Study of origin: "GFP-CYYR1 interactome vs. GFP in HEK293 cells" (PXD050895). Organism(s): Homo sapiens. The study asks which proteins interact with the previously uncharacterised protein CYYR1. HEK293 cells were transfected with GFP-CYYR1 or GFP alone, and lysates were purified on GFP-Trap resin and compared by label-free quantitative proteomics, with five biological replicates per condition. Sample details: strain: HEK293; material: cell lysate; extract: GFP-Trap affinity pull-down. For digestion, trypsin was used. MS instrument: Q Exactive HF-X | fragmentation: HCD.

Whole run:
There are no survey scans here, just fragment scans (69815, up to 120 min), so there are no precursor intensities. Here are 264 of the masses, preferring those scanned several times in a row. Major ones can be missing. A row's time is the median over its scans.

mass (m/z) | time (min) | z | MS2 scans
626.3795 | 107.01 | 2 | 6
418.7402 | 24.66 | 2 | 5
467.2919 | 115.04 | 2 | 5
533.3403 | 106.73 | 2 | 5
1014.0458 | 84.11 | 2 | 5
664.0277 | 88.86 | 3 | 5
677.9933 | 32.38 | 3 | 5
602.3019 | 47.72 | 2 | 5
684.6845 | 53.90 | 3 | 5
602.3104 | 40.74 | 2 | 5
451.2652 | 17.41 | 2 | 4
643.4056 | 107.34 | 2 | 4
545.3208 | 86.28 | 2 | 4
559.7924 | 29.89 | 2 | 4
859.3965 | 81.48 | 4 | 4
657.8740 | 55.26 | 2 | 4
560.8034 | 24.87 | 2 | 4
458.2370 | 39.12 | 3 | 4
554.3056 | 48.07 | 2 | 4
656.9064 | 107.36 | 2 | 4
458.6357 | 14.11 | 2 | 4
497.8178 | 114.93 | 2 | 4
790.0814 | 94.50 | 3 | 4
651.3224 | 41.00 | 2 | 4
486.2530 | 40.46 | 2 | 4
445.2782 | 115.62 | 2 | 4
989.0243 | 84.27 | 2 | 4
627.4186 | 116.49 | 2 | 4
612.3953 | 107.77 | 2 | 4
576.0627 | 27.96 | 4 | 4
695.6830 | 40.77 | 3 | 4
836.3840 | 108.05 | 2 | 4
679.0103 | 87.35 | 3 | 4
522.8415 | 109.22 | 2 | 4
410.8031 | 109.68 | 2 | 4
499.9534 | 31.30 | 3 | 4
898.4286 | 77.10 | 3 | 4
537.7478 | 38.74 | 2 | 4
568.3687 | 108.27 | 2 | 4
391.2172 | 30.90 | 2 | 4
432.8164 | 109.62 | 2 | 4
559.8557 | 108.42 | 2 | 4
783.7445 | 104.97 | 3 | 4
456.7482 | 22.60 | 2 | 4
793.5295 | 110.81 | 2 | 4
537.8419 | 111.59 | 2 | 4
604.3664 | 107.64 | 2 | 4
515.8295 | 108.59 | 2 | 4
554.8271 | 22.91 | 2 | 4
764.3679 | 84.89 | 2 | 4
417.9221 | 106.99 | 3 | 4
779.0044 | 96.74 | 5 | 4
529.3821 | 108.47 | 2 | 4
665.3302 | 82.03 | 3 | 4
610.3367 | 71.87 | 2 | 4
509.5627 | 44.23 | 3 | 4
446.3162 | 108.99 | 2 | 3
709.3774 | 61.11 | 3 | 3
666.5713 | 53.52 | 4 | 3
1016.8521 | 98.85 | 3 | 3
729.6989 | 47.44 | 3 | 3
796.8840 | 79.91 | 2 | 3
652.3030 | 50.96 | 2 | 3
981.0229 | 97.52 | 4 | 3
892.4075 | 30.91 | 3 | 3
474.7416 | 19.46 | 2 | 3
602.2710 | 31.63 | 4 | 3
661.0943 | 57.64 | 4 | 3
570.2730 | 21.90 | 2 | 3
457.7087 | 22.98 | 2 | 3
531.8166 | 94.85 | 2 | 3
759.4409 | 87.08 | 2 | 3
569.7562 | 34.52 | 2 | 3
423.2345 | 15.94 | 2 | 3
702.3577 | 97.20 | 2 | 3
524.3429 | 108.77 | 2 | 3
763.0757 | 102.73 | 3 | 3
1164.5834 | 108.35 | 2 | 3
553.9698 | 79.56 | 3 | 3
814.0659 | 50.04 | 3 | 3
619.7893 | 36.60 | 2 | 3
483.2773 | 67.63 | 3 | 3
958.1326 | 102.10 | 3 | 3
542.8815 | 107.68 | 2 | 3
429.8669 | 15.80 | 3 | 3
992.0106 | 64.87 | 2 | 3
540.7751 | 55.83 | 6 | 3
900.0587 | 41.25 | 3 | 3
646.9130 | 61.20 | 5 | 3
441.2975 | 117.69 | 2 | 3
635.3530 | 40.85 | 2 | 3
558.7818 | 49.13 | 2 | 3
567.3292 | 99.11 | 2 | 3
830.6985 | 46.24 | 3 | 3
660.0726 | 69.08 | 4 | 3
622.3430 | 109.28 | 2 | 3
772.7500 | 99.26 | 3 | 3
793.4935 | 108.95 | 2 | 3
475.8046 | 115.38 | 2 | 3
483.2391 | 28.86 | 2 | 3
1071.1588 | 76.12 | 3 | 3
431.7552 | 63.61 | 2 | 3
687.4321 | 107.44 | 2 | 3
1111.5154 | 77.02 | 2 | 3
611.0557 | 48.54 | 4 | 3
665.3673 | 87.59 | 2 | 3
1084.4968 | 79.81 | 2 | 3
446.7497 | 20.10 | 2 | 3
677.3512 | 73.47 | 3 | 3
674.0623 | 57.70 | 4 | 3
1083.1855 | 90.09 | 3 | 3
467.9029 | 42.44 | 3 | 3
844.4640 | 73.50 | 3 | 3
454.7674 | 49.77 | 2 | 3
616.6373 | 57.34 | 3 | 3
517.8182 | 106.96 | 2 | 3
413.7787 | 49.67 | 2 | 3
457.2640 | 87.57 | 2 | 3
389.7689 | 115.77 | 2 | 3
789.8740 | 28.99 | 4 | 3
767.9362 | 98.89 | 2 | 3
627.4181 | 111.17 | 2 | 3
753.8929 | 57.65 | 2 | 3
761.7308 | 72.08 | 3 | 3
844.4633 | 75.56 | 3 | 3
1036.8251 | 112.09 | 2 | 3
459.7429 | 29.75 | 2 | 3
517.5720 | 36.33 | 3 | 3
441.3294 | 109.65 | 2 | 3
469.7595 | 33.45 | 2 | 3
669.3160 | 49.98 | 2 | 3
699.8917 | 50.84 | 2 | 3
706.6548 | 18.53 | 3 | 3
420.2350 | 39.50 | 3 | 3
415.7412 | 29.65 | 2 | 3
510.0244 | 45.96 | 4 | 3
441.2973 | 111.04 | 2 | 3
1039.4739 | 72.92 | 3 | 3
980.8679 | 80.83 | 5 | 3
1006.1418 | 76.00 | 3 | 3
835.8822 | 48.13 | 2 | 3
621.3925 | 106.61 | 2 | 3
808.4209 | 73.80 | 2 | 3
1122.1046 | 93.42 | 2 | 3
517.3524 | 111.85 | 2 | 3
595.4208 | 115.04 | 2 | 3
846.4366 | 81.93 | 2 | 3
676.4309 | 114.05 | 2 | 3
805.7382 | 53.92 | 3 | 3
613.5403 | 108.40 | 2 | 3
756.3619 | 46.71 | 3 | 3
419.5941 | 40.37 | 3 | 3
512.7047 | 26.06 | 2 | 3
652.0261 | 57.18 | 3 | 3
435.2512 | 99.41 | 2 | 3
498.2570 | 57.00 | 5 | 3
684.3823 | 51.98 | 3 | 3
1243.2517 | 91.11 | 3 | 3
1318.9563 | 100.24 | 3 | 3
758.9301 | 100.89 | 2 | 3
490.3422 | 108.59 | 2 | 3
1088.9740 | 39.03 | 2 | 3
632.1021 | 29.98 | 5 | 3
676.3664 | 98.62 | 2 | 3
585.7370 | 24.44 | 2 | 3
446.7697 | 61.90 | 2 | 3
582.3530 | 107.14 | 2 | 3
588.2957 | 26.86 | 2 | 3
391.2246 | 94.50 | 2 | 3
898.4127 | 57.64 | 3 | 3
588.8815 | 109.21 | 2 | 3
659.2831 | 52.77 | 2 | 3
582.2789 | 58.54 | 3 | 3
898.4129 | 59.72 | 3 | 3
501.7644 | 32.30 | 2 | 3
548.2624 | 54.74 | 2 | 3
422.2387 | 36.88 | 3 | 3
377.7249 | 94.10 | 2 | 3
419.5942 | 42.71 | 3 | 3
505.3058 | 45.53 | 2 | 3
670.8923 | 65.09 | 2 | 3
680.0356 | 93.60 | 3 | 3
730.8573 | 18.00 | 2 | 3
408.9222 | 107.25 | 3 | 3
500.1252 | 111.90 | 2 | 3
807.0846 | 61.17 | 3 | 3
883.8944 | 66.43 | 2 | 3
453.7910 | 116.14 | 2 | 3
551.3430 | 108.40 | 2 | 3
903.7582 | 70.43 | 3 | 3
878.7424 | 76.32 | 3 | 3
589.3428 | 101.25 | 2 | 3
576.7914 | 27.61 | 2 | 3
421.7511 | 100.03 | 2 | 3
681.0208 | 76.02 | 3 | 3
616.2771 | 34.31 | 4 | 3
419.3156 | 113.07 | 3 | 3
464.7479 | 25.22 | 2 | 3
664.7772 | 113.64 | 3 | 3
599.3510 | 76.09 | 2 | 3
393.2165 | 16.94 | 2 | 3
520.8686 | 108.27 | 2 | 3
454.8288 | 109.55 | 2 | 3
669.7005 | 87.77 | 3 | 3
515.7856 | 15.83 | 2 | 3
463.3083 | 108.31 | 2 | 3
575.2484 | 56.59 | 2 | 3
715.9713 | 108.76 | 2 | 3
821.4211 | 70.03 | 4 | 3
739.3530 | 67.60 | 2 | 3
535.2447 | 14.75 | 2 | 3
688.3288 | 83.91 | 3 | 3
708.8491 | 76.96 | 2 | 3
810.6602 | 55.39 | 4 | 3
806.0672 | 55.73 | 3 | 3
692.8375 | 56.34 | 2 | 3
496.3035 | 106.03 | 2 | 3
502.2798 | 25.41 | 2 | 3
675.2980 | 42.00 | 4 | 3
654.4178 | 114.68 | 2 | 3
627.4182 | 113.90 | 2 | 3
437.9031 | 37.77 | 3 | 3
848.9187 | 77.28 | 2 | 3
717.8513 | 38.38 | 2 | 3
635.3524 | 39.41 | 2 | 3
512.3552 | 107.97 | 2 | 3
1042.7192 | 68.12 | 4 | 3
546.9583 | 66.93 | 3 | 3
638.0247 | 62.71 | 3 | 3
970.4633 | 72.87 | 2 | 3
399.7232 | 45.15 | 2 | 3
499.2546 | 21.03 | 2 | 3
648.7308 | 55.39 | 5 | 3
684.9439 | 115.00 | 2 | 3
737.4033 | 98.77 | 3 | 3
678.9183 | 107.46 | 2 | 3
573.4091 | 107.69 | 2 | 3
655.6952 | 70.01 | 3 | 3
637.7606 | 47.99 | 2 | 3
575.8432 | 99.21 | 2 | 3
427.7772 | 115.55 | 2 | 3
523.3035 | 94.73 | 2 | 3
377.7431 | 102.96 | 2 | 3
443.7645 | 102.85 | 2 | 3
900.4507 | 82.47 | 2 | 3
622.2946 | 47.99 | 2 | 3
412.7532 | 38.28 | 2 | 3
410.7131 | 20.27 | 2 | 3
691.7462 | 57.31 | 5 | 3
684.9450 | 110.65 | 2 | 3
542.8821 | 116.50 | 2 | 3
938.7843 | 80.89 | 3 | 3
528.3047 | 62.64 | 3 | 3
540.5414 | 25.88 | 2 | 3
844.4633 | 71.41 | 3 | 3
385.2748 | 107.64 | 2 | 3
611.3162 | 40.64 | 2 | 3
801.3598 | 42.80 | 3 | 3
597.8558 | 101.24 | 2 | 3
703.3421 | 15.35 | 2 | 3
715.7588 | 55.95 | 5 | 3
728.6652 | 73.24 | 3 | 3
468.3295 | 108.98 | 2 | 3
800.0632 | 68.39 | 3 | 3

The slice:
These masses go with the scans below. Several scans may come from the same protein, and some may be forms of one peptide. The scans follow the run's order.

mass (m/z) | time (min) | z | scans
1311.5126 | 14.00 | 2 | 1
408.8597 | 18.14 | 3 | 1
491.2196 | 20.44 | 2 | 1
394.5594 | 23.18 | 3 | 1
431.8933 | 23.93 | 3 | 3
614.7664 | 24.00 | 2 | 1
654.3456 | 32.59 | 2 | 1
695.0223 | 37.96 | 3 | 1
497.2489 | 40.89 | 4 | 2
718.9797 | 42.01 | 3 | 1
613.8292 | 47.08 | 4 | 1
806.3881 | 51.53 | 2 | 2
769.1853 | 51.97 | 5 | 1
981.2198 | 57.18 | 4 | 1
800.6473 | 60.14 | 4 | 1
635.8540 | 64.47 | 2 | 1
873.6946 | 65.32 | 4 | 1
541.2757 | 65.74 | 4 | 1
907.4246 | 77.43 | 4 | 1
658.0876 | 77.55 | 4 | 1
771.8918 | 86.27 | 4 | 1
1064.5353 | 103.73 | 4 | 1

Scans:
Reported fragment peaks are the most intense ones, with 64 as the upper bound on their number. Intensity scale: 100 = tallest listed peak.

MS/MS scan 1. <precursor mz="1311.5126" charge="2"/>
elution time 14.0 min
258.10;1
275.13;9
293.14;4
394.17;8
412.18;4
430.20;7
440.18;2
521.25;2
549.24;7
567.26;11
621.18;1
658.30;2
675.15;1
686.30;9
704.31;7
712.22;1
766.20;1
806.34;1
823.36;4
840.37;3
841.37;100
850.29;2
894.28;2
Call: no peptide assigned

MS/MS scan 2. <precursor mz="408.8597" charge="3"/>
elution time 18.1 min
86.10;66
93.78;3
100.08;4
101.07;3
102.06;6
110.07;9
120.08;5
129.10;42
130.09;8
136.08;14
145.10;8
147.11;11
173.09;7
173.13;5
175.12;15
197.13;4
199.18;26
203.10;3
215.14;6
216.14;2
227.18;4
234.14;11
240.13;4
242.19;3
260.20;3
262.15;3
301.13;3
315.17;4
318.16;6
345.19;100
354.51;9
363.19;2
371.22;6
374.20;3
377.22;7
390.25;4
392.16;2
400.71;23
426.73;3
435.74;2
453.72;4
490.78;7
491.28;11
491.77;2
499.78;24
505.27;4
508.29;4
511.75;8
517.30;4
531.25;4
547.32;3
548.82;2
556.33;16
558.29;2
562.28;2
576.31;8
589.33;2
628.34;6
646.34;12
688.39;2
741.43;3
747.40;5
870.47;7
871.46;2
Call: YHEEFEKSR (confidence 0.90)
Peak assignments:
175.12  y1
136.08  imm Y
354.51  y8+++
110.07  imm H
102.06  imm E
120.08  imm F
531.25  y8++
390.25  y3
453.72  y7-H2O++
262.15  y2
301.13  b2
Probably mixed in: LLKELHKESK, 3+, precursor 408.92. Ions: y1 147.11, b2 227.18, y2 234.14, y3 363.19, y5 628.34, y6 741.43, y7 870.47

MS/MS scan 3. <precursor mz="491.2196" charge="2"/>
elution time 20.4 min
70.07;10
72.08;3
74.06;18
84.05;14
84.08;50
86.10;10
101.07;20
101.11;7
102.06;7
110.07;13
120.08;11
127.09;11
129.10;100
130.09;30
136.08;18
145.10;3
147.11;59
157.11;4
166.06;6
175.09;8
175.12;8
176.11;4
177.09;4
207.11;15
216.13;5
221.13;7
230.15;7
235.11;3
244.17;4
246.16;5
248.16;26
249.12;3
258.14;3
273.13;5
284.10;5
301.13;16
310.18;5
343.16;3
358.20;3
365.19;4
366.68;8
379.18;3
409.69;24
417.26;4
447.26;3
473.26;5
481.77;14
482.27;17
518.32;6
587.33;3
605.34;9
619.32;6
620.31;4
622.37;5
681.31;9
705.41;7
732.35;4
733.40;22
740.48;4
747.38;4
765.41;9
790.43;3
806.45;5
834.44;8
Compared with scan 2, this peptide measures about 243.13 Da lighter. Shared peaks include that scan's b2. Moved by the same mass, divided by the ion's charge: that scan's y3 to 147.11 (y1 here), y8++ to 409.69 (y6++ here).
Call: YHEEFEK (confidence 0.98)
Peak assignments:
129.10  y1-H2O
147.11  y1
84.08  imm K-NH3
130.09  y1-NH3
409.69  y6++
136.08  imm Y
301.13  b2
84.05  imm E-H2O
110.07  imm H
120.08  imm F
681.31  y5
102.06  imm E
101.11  imm K
273.13  a2
258.14  y2-H2O

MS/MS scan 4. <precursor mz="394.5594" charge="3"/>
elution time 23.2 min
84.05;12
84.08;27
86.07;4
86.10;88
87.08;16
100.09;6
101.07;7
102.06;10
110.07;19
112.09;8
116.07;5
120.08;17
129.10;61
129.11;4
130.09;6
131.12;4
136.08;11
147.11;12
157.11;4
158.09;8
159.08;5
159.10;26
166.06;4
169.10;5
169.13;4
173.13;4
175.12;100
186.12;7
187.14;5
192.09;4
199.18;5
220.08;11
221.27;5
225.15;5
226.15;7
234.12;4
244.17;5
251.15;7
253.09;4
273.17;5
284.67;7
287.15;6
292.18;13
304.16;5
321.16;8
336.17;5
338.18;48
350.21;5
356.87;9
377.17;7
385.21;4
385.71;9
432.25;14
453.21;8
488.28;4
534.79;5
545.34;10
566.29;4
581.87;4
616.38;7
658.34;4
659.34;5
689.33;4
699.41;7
Call: LHDSLAIERK (confidence 0.99)
Peak assignments:
86.10  imm L/I
129.10  y1-H2O
338.18  a3
84.08  imm K-NH3
110.07  imm H
432.25  y3
147.11  y1
84.05  imm E-H2O
545.34  y4
102.06  imm E
356.87  y9+++
112.09  imm R-NH3
453.21  b4
616.38  y5
251.15  b2
130.09  y1-NH3
534.79  y9++
273.17  y4++
129.11  imm R
566.29  b5

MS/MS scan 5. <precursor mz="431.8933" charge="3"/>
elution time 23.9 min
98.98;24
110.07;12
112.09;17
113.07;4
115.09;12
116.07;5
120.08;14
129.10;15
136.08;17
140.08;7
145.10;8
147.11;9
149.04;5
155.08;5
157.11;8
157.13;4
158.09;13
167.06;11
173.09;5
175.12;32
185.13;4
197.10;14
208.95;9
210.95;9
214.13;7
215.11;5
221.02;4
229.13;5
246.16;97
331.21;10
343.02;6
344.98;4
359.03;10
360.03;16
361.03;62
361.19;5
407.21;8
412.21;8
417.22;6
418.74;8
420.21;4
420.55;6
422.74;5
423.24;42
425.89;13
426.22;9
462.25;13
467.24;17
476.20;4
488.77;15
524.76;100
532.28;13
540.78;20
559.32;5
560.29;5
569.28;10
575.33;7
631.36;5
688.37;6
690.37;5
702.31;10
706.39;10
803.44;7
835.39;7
Call: GRFTISRDN[Deamidated]AR (confidence 0.99)
Peak assignments:
524.76  b9++
246.16  y2
175.12  y1
540.78  y9++
112.09  imm R-NH3
467.24  b8++
197.10  b2-NH3
120.08  imm F
462.25  b4
425.89  prec-H2O+++
158.09  y1-NH3
702.31  y6-NH3
426.22  prec-NH3+++
157.11  y1-H2O
214.13  b2
575.33  b5
229.13  y2-NH3
560.29  b10++
361.19  y3
476.20  y4

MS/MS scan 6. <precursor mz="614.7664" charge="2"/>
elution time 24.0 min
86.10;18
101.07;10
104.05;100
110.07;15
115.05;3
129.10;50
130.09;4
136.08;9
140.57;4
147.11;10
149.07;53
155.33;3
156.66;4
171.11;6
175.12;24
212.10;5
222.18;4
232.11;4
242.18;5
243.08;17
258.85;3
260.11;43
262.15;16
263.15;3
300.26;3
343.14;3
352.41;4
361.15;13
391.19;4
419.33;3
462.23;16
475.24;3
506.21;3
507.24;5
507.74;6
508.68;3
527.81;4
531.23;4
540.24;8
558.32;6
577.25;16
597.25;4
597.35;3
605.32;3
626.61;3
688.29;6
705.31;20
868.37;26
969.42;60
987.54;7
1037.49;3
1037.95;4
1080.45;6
Call: MQTYQDAESR (confidence 0.99)
Peak assignments:
104.05  imm M
969.42  y8
260.11  b2
868.37  y7
175.12  y1
705.31  y6
243.08  b2-NH3
462.23  y4
577.25  y5
262.15  y2
361.15  b3
101.07  imm Q
136.08  imm Y
540.24  y9-H2O++
1080.45  y9-NH3
688.29  y6-NH3
232.11  a2
391.19  y3
343.14  b3-H2O

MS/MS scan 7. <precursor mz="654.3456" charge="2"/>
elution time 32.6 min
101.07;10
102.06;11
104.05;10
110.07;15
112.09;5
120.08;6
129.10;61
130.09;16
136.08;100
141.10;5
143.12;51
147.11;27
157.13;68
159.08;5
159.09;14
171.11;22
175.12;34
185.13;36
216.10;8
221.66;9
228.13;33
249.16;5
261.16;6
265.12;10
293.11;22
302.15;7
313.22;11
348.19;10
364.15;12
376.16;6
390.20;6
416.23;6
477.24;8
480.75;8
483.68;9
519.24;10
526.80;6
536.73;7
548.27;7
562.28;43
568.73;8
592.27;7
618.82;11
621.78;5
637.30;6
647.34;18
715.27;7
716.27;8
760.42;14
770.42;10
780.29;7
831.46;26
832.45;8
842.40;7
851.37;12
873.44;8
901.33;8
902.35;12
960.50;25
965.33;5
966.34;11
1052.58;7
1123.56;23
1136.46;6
Call: ALYEALKENEK (confidence 0.99)
Peak assignments:
136.08  imm Y
157.13  a2
129.10  y1-H2O
562.28  y9++
185.13  b2
147.11  y1
831.46  y7
960.50  y8
1123.56  y9
293.11  internal-YE
647.34  y5
130.09  y1-NH3
760.42  y6
364.15  internal-YEA
102.06  imm E
618.82  y10++
313.22  internal-ALK
265.12  internal-YE-CO
348.19  b3
519.24  y4
477.24  b4
480.75  y8++
548.27  b5
390.20  y3
416.23  y7++

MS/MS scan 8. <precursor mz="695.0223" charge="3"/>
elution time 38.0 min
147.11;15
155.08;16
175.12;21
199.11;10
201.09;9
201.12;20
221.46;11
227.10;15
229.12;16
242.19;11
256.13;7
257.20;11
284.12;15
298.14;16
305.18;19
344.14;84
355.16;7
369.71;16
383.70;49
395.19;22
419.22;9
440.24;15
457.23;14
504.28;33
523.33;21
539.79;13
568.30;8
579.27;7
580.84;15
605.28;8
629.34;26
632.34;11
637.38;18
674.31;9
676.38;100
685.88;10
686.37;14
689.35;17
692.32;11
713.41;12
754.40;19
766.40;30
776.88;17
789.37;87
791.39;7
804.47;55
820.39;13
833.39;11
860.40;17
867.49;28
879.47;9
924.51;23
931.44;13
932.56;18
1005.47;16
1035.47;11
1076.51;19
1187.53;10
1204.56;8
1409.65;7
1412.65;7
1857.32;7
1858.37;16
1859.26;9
Call: MREIVHIQAGQCGNQIGTK (confidence 0.99)
Peak assignments:
383.70  b6++
504.28  b8++
766.40  b6
629.34  b5
201.12  y4-NH3++
305.18  y3
1076.51  y11
689.35  prec-NH3+++
1005.47  y10
147.11  y1
440.24  b7++
539.79  b9++
820.39  y8
931.44  y9-NH3
833.39  b15++
632.34  b11++
1187.53  y12-NH3
1204.56  y12
568.30  b10++
Probably mixed in: DLDLKKPIYQR, 2+, precursor 694.90. Ions: y1 175.12, b2 229.12, b3 344.14, b4 457.23, y5 676.38, b6 713.41, y6 804.47, y7 932.56

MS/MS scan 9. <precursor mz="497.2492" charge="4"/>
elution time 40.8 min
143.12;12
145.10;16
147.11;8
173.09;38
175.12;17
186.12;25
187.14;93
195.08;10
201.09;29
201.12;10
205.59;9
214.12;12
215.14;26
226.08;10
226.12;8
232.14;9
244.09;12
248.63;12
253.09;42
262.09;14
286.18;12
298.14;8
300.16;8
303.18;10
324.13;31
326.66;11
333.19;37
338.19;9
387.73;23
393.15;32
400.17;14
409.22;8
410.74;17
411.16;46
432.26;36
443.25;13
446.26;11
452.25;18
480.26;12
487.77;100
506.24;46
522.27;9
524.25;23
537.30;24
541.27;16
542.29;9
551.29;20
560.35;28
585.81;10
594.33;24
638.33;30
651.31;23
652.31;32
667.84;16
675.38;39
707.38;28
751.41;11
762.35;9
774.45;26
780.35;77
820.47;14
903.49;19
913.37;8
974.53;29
Call: DHASIQM[Oxidation]NVAEVDKVTGR (confidence 0.99)
Peak assignments:
487.77  y9++
411.16  b4
506.24  b5-H2O
253.09  b2
675.38  y6
173.09  internal-AE-CO
333.19  y3
432.26  y4
652.31  b6
393.15  b4-H2O
324.13  b3
974.53  y9
201.09  internal-AE
560.35  y5
774.45  y7
186.12  internal-NV-CO
594.33  y11++
537.30  y10++
524.25  b5
387.73  y7++
903.49  y8
452.25  y8++
175.12  y1
667.84  y12++
262.09  internal-M[Oxidation]N
400.17  b7++
443.25  y8-H2O++
214.12  internal-NV
326.66  b6++
585.81  y11-NH3++
201.12  internal-SI
232.14  y2
338.19  y6++
409.22  internal-HASI
300.16  internal-VAE

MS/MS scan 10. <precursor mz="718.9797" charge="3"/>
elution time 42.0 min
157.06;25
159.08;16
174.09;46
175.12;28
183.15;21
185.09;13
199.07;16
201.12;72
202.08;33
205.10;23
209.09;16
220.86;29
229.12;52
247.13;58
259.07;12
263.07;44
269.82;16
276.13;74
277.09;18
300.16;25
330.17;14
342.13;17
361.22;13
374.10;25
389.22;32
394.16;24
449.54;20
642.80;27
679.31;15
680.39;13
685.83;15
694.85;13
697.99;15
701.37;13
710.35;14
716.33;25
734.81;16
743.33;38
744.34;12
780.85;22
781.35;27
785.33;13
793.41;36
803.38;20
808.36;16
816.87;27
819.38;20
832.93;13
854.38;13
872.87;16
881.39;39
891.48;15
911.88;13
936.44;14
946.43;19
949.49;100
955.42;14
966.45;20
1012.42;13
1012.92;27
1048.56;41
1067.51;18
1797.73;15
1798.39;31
Call: NSPEDKRAGGEESQFEM[Oxidation]DI (confidence 0.90)
Peak assignments:
247.13  y2
229.12  y2-H2O
174.09  a2
881.39  b16++
743.33  b14++
202.08  b2
816.87  b15++
1012.92  b18++ isotope
394.16  y3
342.13  internal-PED
872.87  b16-NH3++
734.81  b14-NH3++
679.31  b13++
330.17  y3-CH4SO
1012.42  b18++

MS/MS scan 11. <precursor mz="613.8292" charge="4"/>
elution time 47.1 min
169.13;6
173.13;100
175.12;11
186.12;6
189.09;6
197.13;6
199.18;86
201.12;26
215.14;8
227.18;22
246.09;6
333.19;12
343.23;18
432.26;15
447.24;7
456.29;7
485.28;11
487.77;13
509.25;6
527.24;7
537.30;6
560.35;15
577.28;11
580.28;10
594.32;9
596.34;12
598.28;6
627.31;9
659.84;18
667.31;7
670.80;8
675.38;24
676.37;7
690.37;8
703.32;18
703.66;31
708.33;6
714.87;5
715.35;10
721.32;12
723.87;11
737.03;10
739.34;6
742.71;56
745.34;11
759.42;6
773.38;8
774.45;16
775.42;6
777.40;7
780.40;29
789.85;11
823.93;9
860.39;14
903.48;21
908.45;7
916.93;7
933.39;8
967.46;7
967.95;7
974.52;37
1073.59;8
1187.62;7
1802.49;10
Against scan 9, the neutral mass is about 466.32 Da heavier. Recurring here: that scan's y5, y6, y7, y8, y9, y9++, y10++ and y11++.
Call: IIGAKDHASIQMNVAEVDKVTGR (confidence 0.99)
Peak assignments:
173.13  internal-SI-CO
199.18  a2
742.71  y21+++
974.52  y9
780.40  y14++
201.12  internal-SI
675.38  y6
227.18  b2
903.48  y8
659.84  y12++
774.45  y7
560.35  y5
432.26  y4
487.77  y9++
333.19  y3
723.87  y13++
175.12  y1
715.35  y13-NH3++
823.93  y15++
594.32  y11++
690.37  b13++
1073.59  y10
1187.62  y11
447.24  b9++
537.30  y10++
246.09  internal-MN
714.87  y13-H2O++

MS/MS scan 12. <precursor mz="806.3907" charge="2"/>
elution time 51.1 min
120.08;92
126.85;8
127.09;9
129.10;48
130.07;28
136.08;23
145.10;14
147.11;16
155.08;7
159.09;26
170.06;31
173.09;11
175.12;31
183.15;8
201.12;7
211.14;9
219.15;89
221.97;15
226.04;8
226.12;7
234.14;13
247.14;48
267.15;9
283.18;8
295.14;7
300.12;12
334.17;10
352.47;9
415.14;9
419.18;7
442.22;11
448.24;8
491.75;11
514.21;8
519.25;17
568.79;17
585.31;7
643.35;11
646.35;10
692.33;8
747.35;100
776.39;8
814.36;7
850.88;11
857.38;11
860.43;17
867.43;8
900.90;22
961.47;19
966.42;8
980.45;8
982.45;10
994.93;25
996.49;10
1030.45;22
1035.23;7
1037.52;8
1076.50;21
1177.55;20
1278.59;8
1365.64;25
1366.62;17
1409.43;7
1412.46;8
Call: VFSTTDTLPSDDVSK (confidence 0.99)
Peak assignments:
747.35  y7
120.08  imm F
219.15  a2
129.10  y1-H2O
247.14  b2
1365.64  y13
1076.50  y10
1177.55  y11
961.47  y9
860.43  y8
147.11  y1
234.14  y2
334.17  b3
211.14  internal-LP
415.14  internal-PSDD
183.15  internal-LP-CO
1278.59  y12
514.21  internal-PSDDV
448.24  y4

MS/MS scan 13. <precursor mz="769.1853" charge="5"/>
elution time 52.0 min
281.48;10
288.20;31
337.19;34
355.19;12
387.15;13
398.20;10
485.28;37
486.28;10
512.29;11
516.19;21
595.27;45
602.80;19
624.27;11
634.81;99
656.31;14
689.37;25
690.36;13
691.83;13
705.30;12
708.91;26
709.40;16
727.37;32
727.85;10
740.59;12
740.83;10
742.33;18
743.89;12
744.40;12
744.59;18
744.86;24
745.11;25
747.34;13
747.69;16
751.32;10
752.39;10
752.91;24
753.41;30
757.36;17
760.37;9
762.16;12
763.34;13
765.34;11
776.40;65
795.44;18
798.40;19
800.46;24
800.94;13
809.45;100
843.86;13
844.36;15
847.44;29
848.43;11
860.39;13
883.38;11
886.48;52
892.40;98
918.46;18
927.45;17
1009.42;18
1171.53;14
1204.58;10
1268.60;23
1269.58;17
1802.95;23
Call: NSPVTKTPPRDLPTIPGVTSPSSDEPPM[Oxidation]EASQSHLR (confidence 0.90)
Peak assignments:
809.45  b15++
634.81  y11++
892.40  y16++
886.48  b17++
595.27  y16+++
288.20  y2
753.41  b14++ isotope
752.91  b14++
800.46  b15-H2O++
1268.60  y11
516.19  internal-PSSDE
602.80  y11-CH4SO++
742.33  y21+++
927.45  y8
844.36  y15++ isotope
1171.53  y10
800.94  b15-NH3++
387.15  internal-PSSD
843.86  y15++
744.40  b14-NH3++
743.89  b14-H2O++
355.19  y6-H2O++
512.29  y4
883.38  y16-H2O++
624.27  y17+++
398.20  b4

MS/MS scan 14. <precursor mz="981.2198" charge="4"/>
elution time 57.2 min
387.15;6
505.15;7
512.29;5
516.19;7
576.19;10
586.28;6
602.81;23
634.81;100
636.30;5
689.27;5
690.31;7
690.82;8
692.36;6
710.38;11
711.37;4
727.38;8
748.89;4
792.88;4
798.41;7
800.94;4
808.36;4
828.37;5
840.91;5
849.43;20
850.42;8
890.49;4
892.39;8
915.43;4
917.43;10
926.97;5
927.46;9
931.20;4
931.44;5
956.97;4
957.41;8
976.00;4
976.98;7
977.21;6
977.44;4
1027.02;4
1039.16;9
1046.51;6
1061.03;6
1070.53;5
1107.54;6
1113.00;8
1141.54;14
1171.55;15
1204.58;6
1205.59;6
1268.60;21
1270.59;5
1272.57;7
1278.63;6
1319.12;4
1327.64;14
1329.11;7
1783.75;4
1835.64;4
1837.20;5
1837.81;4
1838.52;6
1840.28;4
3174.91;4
Relative to scan 13, this peptide measures about 79.96 Da heavier. Recurring here: that scan's y4, y8, y10, y11, y11++ and y16++. Moved by the same mass, divided by the ion's charge: scan 13's b14++ to 792.88, b15++ to 849.43.
Call: NS[Phospho]PVTKTPPRDLPTIPGVTSPSSDEPPM[Oxidation]EASQSHLR (confidence 0.65); or NSPVTKT[Phospho]PPRDLPTIPGVTSPSSDEPPM[Oxidation]EASQSHLR (confidence 0.15); or NSPVT[Phospho]KTPPRDLPTIPGVTSPSSDEPPM[Oxidation]EASQSHLR (confidence 0.05)
The doubt is over which residue is modified.
Peak assignments, taking the likeliest candidate:
634.81  y11++
602.81  y11-CH4SO++
1268.60  y11
849.43  b15++
1171.55  y10
1141.54  b10-NH3
1327.64  b25++
710.38  b7-H3PO4
927.46  y8
727.38  y6
1113.00  y21++
892.39  y16++
690.82  y12-NH3++
798.41  y7
516.19  internal-PSSDE
976.98  prec-NH3++++
690.31  y12-H2O++
1061.03  b20-H2O++
1205.59  b23++
387.15  internal-PSSD
1107.54  y10-CH4SO
1278.63  b25-H3PO4++
586.28  y10++
512.29  y4
840.91  b15-NH3++
792.88  b14++
1319.12  b25-NH3++
977.44  y18-H2O++
808.36  b7
976.00  b18++
1783.75  y16

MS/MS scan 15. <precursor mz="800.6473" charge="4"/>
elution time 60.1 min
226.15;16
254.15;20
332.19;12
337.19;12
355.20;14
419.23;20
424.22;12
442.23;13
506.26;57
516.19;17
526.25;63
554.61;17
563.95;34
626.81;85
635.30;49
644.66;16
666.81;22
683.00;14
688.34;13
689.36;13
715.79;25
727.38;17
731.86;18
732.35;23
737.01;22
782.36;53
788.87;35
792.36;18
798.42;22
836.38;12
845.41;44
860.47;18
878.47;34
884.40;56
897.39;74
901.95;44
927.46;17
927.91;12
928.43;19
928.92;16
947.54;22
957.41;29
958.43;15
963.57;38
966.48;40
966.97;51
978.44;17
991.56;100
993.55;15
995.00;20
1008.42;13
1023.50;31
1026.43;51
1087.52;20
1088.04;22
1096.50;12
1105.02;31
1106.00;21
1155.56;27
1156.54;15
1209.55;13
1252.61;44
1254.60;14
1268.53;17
Call: TPPRDLPTIPGVTSPSSDEPPMEASQSHLR (confidence 0.90)
Peak assignments:
991.56  b9
626.81  y11++
884.40  y16++
1252.61  y11
963.57  a9
878.47  b8
1105.02  y21++
1155.56  y10
737.01  y21+++
798.42  y7
254.15  internal-PGV
792.36  y14++
860.47  b8-H2O
927.46  y8
727.38  y6
516.19  internal-PSSDE
978.44  y18++
355.20  internal-PGVT
442.23  internal-PGVTS
927.91  y17++
1096.50  y21-NH3++

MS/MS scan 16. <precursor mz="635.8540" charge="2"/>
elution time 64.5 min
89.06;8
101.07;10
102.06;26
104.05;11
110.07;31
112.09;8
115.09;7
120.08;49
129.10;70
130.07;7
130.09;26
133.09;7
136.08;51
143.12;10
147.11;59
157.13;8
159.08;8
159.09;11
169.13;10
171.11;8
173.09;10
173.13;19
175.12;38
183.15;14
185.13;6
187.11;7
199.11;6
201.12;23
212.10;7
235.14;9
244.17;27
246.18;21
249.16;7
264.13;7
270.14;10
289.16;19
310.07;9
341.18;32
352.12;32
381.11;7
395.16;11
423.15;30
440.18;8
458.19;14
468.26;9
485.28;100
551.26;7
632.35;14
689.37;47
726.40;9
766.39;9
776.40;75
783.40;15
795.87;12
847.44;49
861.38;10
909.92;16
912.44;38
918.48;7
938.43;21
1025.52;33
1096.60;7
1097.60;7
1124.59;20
Call: [Acetyl]-AERAALEELVK (confidence 0.90)
Peak assignments:
129.10  y1-H2O
147.11  y1
912.44  b8
1025.52  b9
102.06  imm E
130.09  y1-NH3
246.18  y2
1124.59  b10
783.40  b7
112.09  imm R-NH3
1097.60  a10 isotope
1096.60  a10

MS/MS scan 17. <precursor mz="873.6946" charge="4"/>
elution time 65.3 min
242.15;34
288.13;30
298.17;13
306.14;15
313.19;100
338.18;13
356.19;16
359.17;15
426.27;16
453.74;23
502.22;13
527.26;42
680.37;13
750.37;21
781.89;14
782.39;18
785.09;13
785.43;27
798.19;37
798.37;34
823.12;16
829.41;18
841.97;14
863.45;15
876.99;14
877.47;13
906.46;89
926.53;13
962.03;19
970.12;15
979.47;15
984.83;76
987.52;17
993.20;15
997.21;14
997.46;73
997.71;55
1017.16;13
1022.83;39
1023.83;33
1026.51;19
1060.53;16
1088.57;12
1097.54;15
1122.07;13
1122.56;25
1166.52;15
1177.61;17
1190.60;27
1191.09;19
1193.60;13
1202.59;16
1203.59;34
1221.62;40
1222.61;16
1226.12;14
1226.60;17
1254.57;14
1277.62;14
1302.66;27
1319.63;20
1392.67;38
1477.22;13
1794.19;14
Call: AIQINPAFADAHSNLASIHKDSGNIPEAIASYR (confidence 0.90)
Peak assignments:
313.19  b3
906.46  y8
984.83  y28+++
1022.83  y29+++
1392.67  y13
1190.60  y11
453.74  y8++
1319.63  b13-NH3
829.41  y15++
782.39  b15++
426.27  b4
1060.53  y30+++
356.19  internal-QIN
1277.62  y12
1226.12  y23++
338.18  y2
680.37  y6
1122.07  y21++

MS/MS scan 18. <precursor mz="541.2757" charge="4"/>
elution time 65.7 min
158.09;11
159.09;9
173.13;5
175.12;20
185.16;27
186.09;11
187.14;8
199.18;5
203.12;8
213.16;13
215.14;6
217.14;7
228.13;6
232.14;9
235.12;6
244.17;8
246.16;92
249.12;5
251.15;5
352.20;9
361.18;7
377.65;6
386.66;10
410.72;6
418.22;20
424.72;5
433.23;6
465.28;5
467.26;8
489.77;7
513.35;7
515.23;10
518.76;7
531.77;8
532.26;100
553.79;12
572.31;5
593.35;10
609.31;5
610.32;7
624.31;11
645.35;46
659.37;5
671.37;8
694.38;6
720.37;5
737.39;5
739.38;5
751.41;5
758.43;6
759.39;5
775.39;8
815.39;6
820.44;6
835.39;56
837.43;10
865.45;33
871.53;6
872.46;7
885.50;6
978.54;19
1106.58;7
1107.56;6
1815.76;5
Call: [Gln->pyro-Glu]-QNPLLAEAYSNLGNVYKER (confidence 0.90)
Peak assignments:
865.45  y7
175.12  y1
978.54  y8
158.09  y1-NH3
489.77  y8++
694.38  y5
433.23  y7++
424.72  y7-NH3++
Probably mixed in: TLHLQTGNLLNWGR, 3+, precursor 541.63. Ions: b2 215.14, y2 232.14, b3 352.20, y3 418.22, b4 465.28, y4 532.26, y5 645.35, b7 751.41, y6 758.43

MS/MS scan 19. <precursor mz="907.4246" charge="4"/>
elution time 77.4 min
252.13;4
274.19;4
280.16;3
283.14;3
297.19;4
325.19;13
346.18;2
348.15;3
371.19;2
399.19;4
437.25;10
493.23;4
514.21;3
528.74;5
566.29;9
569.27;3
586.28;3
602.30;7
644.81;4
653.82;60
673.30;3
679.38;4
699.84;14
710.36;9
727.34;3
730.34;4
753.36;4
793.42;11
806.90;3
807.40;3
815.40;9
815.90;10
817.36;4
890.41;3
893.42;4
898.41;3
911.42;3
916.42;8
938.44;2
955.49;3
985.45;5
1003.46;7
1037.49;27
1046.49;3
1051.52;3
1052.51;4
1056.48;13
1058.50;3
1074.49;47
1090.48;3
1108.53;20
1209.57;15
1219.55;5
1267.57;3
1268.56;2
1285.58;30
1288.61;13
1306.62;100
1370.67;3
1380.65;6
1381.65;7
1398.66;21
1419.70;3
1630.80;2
Call: EMQVTEAPVTQEAVNGHGALEVDM[Oxidation]ALGSPEMDVR (confidence 0.45); or EM[Oxidation]QVTEAPVTQEAVNGHGALEVDMALGSPEMDVR (confidence 0.05); or EMQVTEAPVTQEAVNGHGALEVDMALGSPEM[Oxidation]DVR (confidence 0.05); or other (confidence 0.45)
The doubt is over which residue is modified.
Peak assignments, taking the likeliest candidate:
1209.57  prec+++
985.45  b9
274.19  y2
890.41  y8
1419.70  y27++
911.42  b17++
1268.56  b24-NH3++

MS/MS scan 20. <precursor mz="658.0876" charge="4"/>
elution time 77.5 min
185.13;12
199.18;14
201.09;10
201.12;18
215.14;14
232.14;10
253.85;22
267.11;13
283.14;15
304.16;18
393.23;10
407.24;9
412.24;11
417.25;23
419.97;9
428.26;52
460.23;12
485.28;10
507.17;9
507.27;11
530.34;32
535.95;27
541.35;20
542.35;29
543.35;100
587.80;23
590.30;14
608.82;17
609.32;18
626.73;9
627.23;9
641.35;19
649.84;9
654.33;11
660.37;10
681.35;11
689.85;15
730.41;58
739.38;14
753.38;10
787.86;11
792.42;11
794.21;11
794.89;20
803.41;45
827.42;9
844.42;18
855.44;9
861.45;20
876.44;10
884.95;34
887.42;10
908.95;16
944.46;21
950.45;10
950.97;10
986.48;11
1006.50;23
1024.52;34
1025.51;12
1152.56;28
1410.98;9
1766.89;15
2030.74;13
Call: KENKELAEVAEHVQYMAELIER (confidence 0.99)
Peak assignments:
730.41  y6
803.41  b14++
884.95  b15++
1024.52  y8
530.34  y4
1152.56  y9
535.95  b14+++
417.25  y3
1006.50  y8-H2O
944.46  y16++
861.45  y7
794.89  y13++
641.35  y5-H2O
304.16  y2
844.42  y14++
908.95  y15++
689.85  b12++
590.30  b15+++
739.38  b13++
267.11  internal-EH
460.23  b12+++
185.13  internal-LA
681.35  b12-NH3++
201.09  internal-AE
876.44  b15-NH3++
950.45  b16++
753.38  y19+++

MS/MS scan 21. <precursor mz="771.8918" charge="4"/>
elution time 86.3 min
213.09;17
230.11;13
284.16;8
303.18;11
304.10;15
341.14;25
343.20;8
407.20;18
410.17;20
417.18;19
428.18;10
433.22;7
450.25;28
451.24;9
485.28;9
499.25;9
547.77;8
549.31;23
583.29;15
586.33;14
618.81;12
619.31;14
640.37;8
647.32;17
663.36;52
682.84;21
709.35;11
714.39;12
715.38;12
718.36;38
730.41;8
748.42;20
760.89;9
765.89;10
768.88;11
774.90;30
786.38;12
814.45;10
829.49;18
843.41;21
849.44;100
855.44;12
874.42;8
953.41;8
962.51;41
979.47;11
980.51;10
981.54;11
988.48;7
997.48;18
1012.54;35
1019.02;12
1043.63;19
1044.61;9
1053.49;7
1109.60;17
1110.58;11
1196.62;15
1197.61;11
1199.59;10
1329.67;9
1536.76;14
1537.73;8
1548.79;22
Call: SYRPGPGAGPGPAAGAALPDQSFLWNVFQR (confidence 0.99)
Peak assignments:
849.44  y6
663.36  y5
962.51  y7
718.36  b17++
774.90  b18++
450.25  y3
341.14  internal-PDQ
549.31  y4
1548.79  b18
843.41  b9
682.84  b16++
997.48  b11
407.20  b3
647.32  b15++
1109.60  y8
213.09  internal-PD
1196.62  y9
583.29  b13++
619.31  b14++ isotope
1536.76  y12
618.81  b14++
786.38  b8
768.88  y12++
709.35  b17-H2O++
979.47  b11-H2O
303.18  y2
765.89  b18-H2O++
428.18  internal-PDQS
499.25  b11++
547.77  b12++
988.48  b22++
433.22  y3-NH3

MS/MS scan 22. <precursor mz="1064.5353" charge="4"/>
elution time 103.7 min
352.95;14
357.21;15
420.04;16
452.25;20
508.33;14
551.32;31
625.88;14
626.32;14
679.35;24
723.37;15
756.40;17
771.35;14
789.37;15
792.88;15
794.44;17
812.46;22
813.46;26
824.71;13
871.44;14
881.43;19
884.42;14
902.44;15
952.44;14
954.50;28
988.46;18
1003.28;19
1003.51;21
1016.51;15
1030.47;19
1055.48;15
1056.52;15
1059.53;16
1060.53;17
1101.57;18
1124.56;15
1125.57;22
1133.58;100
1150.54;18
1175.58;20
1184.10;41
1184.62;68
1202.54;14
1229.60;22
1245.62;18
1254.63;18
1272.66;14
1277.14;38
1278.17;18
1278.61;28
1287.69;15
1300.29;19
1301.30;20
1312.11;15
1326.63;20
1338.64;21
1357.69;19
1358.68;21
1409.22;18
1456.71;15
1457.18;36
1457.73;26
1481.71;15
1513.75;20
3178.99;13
Call: SGVISDTELQQALSNGTWTPFNPVTVRSIISM[Oxidation]FDRENK at M+1 (confidence 0.50); or SGVISDTELQQALSN[Deamidated]GTWTPFNPVTVRSIISM[Oxidation]FDRENK (confidence 0.35)
The extra dalton could be deamidation or an isotope peak.
Peak assignments, taking the likeliest candidate:
1133.58  y19++
1184.10  y20++
1277.14  y21++
954.50  y16++
1229.60  b12
1338.64  y11-NH3
1175.58  y20-NH3++
1101.57  y19-CH4SO++
756.40  y12++
1456.71  y25++
357.21  b4
902.44  b9
1124.56  y19-H2O++
789.37  b8
771.35  b8-H2O
884.42  b9-H2O

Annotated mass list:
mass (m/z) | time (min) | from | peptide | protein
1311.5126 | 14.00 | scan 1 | unlabelled | -
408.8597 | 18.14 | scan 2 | YHEEFEKSR | LASP1
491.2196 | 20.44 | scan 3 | YHEEFEK | LASP1
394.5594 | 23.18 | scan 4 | LHDSLAIERK | SPCS2
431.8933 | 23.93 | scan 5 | GRFTISRDN[Deamidated]AR | -
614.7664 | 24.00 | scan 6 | MQTYQDAESR | NT5DC2
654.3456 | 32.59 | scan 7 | ALYEALKENEK | GMNN
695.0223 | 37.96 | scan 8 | MREIVHIQAGQCGNQIGTK | TUBB6
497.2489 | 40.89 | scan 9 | DHASIQM[Oxidation]NVAEVDKVTGR | RPS21
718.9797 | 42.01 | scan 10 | NSPEDKRAGGEESQFEM[Oxidation]DI | EIF4EBP1
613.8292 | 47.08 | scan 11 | IIGAKDHASIQMNVAEVDKVTGR | RPS21
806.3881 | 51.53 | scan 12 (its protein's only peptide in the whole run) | VFSTTDTLPSDDVSK | KIF17 (rests on one peptide)
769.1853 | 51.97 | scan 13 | NSPVTKTPPRDLPTIPGVTSPSSDEPPM[Oxidation]EASQSHLR | EIF4EBP1
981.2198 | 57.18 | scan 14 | NS[Phospho]PVTKTPPRDLPTIPGVTSPSSDEPPM[Oxidation]EASQSHLR (site uncertain) | EIF4EBP1
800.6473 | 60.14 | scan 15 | TPPRDLPTIPGVTSPSSDEPPMEASQSHLR | EIF4EBP1
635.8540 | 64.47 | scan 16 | [Acetyl]-AERAALEELVK | HARS1
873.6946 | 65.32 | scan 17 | AIQINPAFADAHSNLASIHKDSGNIPEAIASYR | OGT
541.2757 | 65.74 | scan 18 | [Gln->pyro-Glu]-QNPLLAEAYSNLGNVYKER | OGT
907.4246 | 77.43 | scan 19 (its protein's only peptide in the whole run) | EMQVTEAPVTQEAVNGHGALEVDM[Oxidation]ALGSPEMDVR (only a guess) | POLR1G, if the peptide is right (rests on one peptide)
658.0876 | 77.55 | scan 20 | KENKELAEVAEHVQYMAELIER | GMNN
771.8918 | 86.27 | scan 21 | SYRPGPGAGPGPAAGAALPDQSFLWNVFQR | PDCD6
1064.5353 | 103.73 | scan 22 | SGVISDTELQQALSNGTWTPFNPVTVRSIISM[Oxidation]FDRENK at M+1 (uncertain) | PDCD6

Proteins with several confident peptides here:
- Scans 2 and 3: 2 peptides of LIM and SH3 domain protein 1 (LASP1, Q14847). These scans cover residues 122-130 of its 261 residues.
- Scans 7 and 20: 2 peptides of Geminin (GMNN, O75496). These scans cover residues 109-119 and 136-157 of its 209 residues.
- Scans 9 and 11: 2 peptides of Small ribosomal subunit protein eS21 (RPS21, P63220). These scans cover residues 23-45 of its 83 residues.
- Scans 10, 13, 14 and 15: 3 peptides of Eukaryotic translation initiation factor 4E-binding protein 1 (EIF4EBP1, Q13541). These scans cover residues 64-118 of its 118 residues.
- Scans 17 and 18: 2 peptides of UDP-N-acetylglucosamine--peptide N-acetylglucosaminyltransferase 110 kDa subunit (OGT, O15294). These scans cover residues 84-102 and 421-453 of its 1046 residues.
- Scans 21 and 22: 2 peptides of Programmed cell death protein 6 (PDCD6, O75340). These scans cover residues 5-34 and 40-77 of its 191 residues.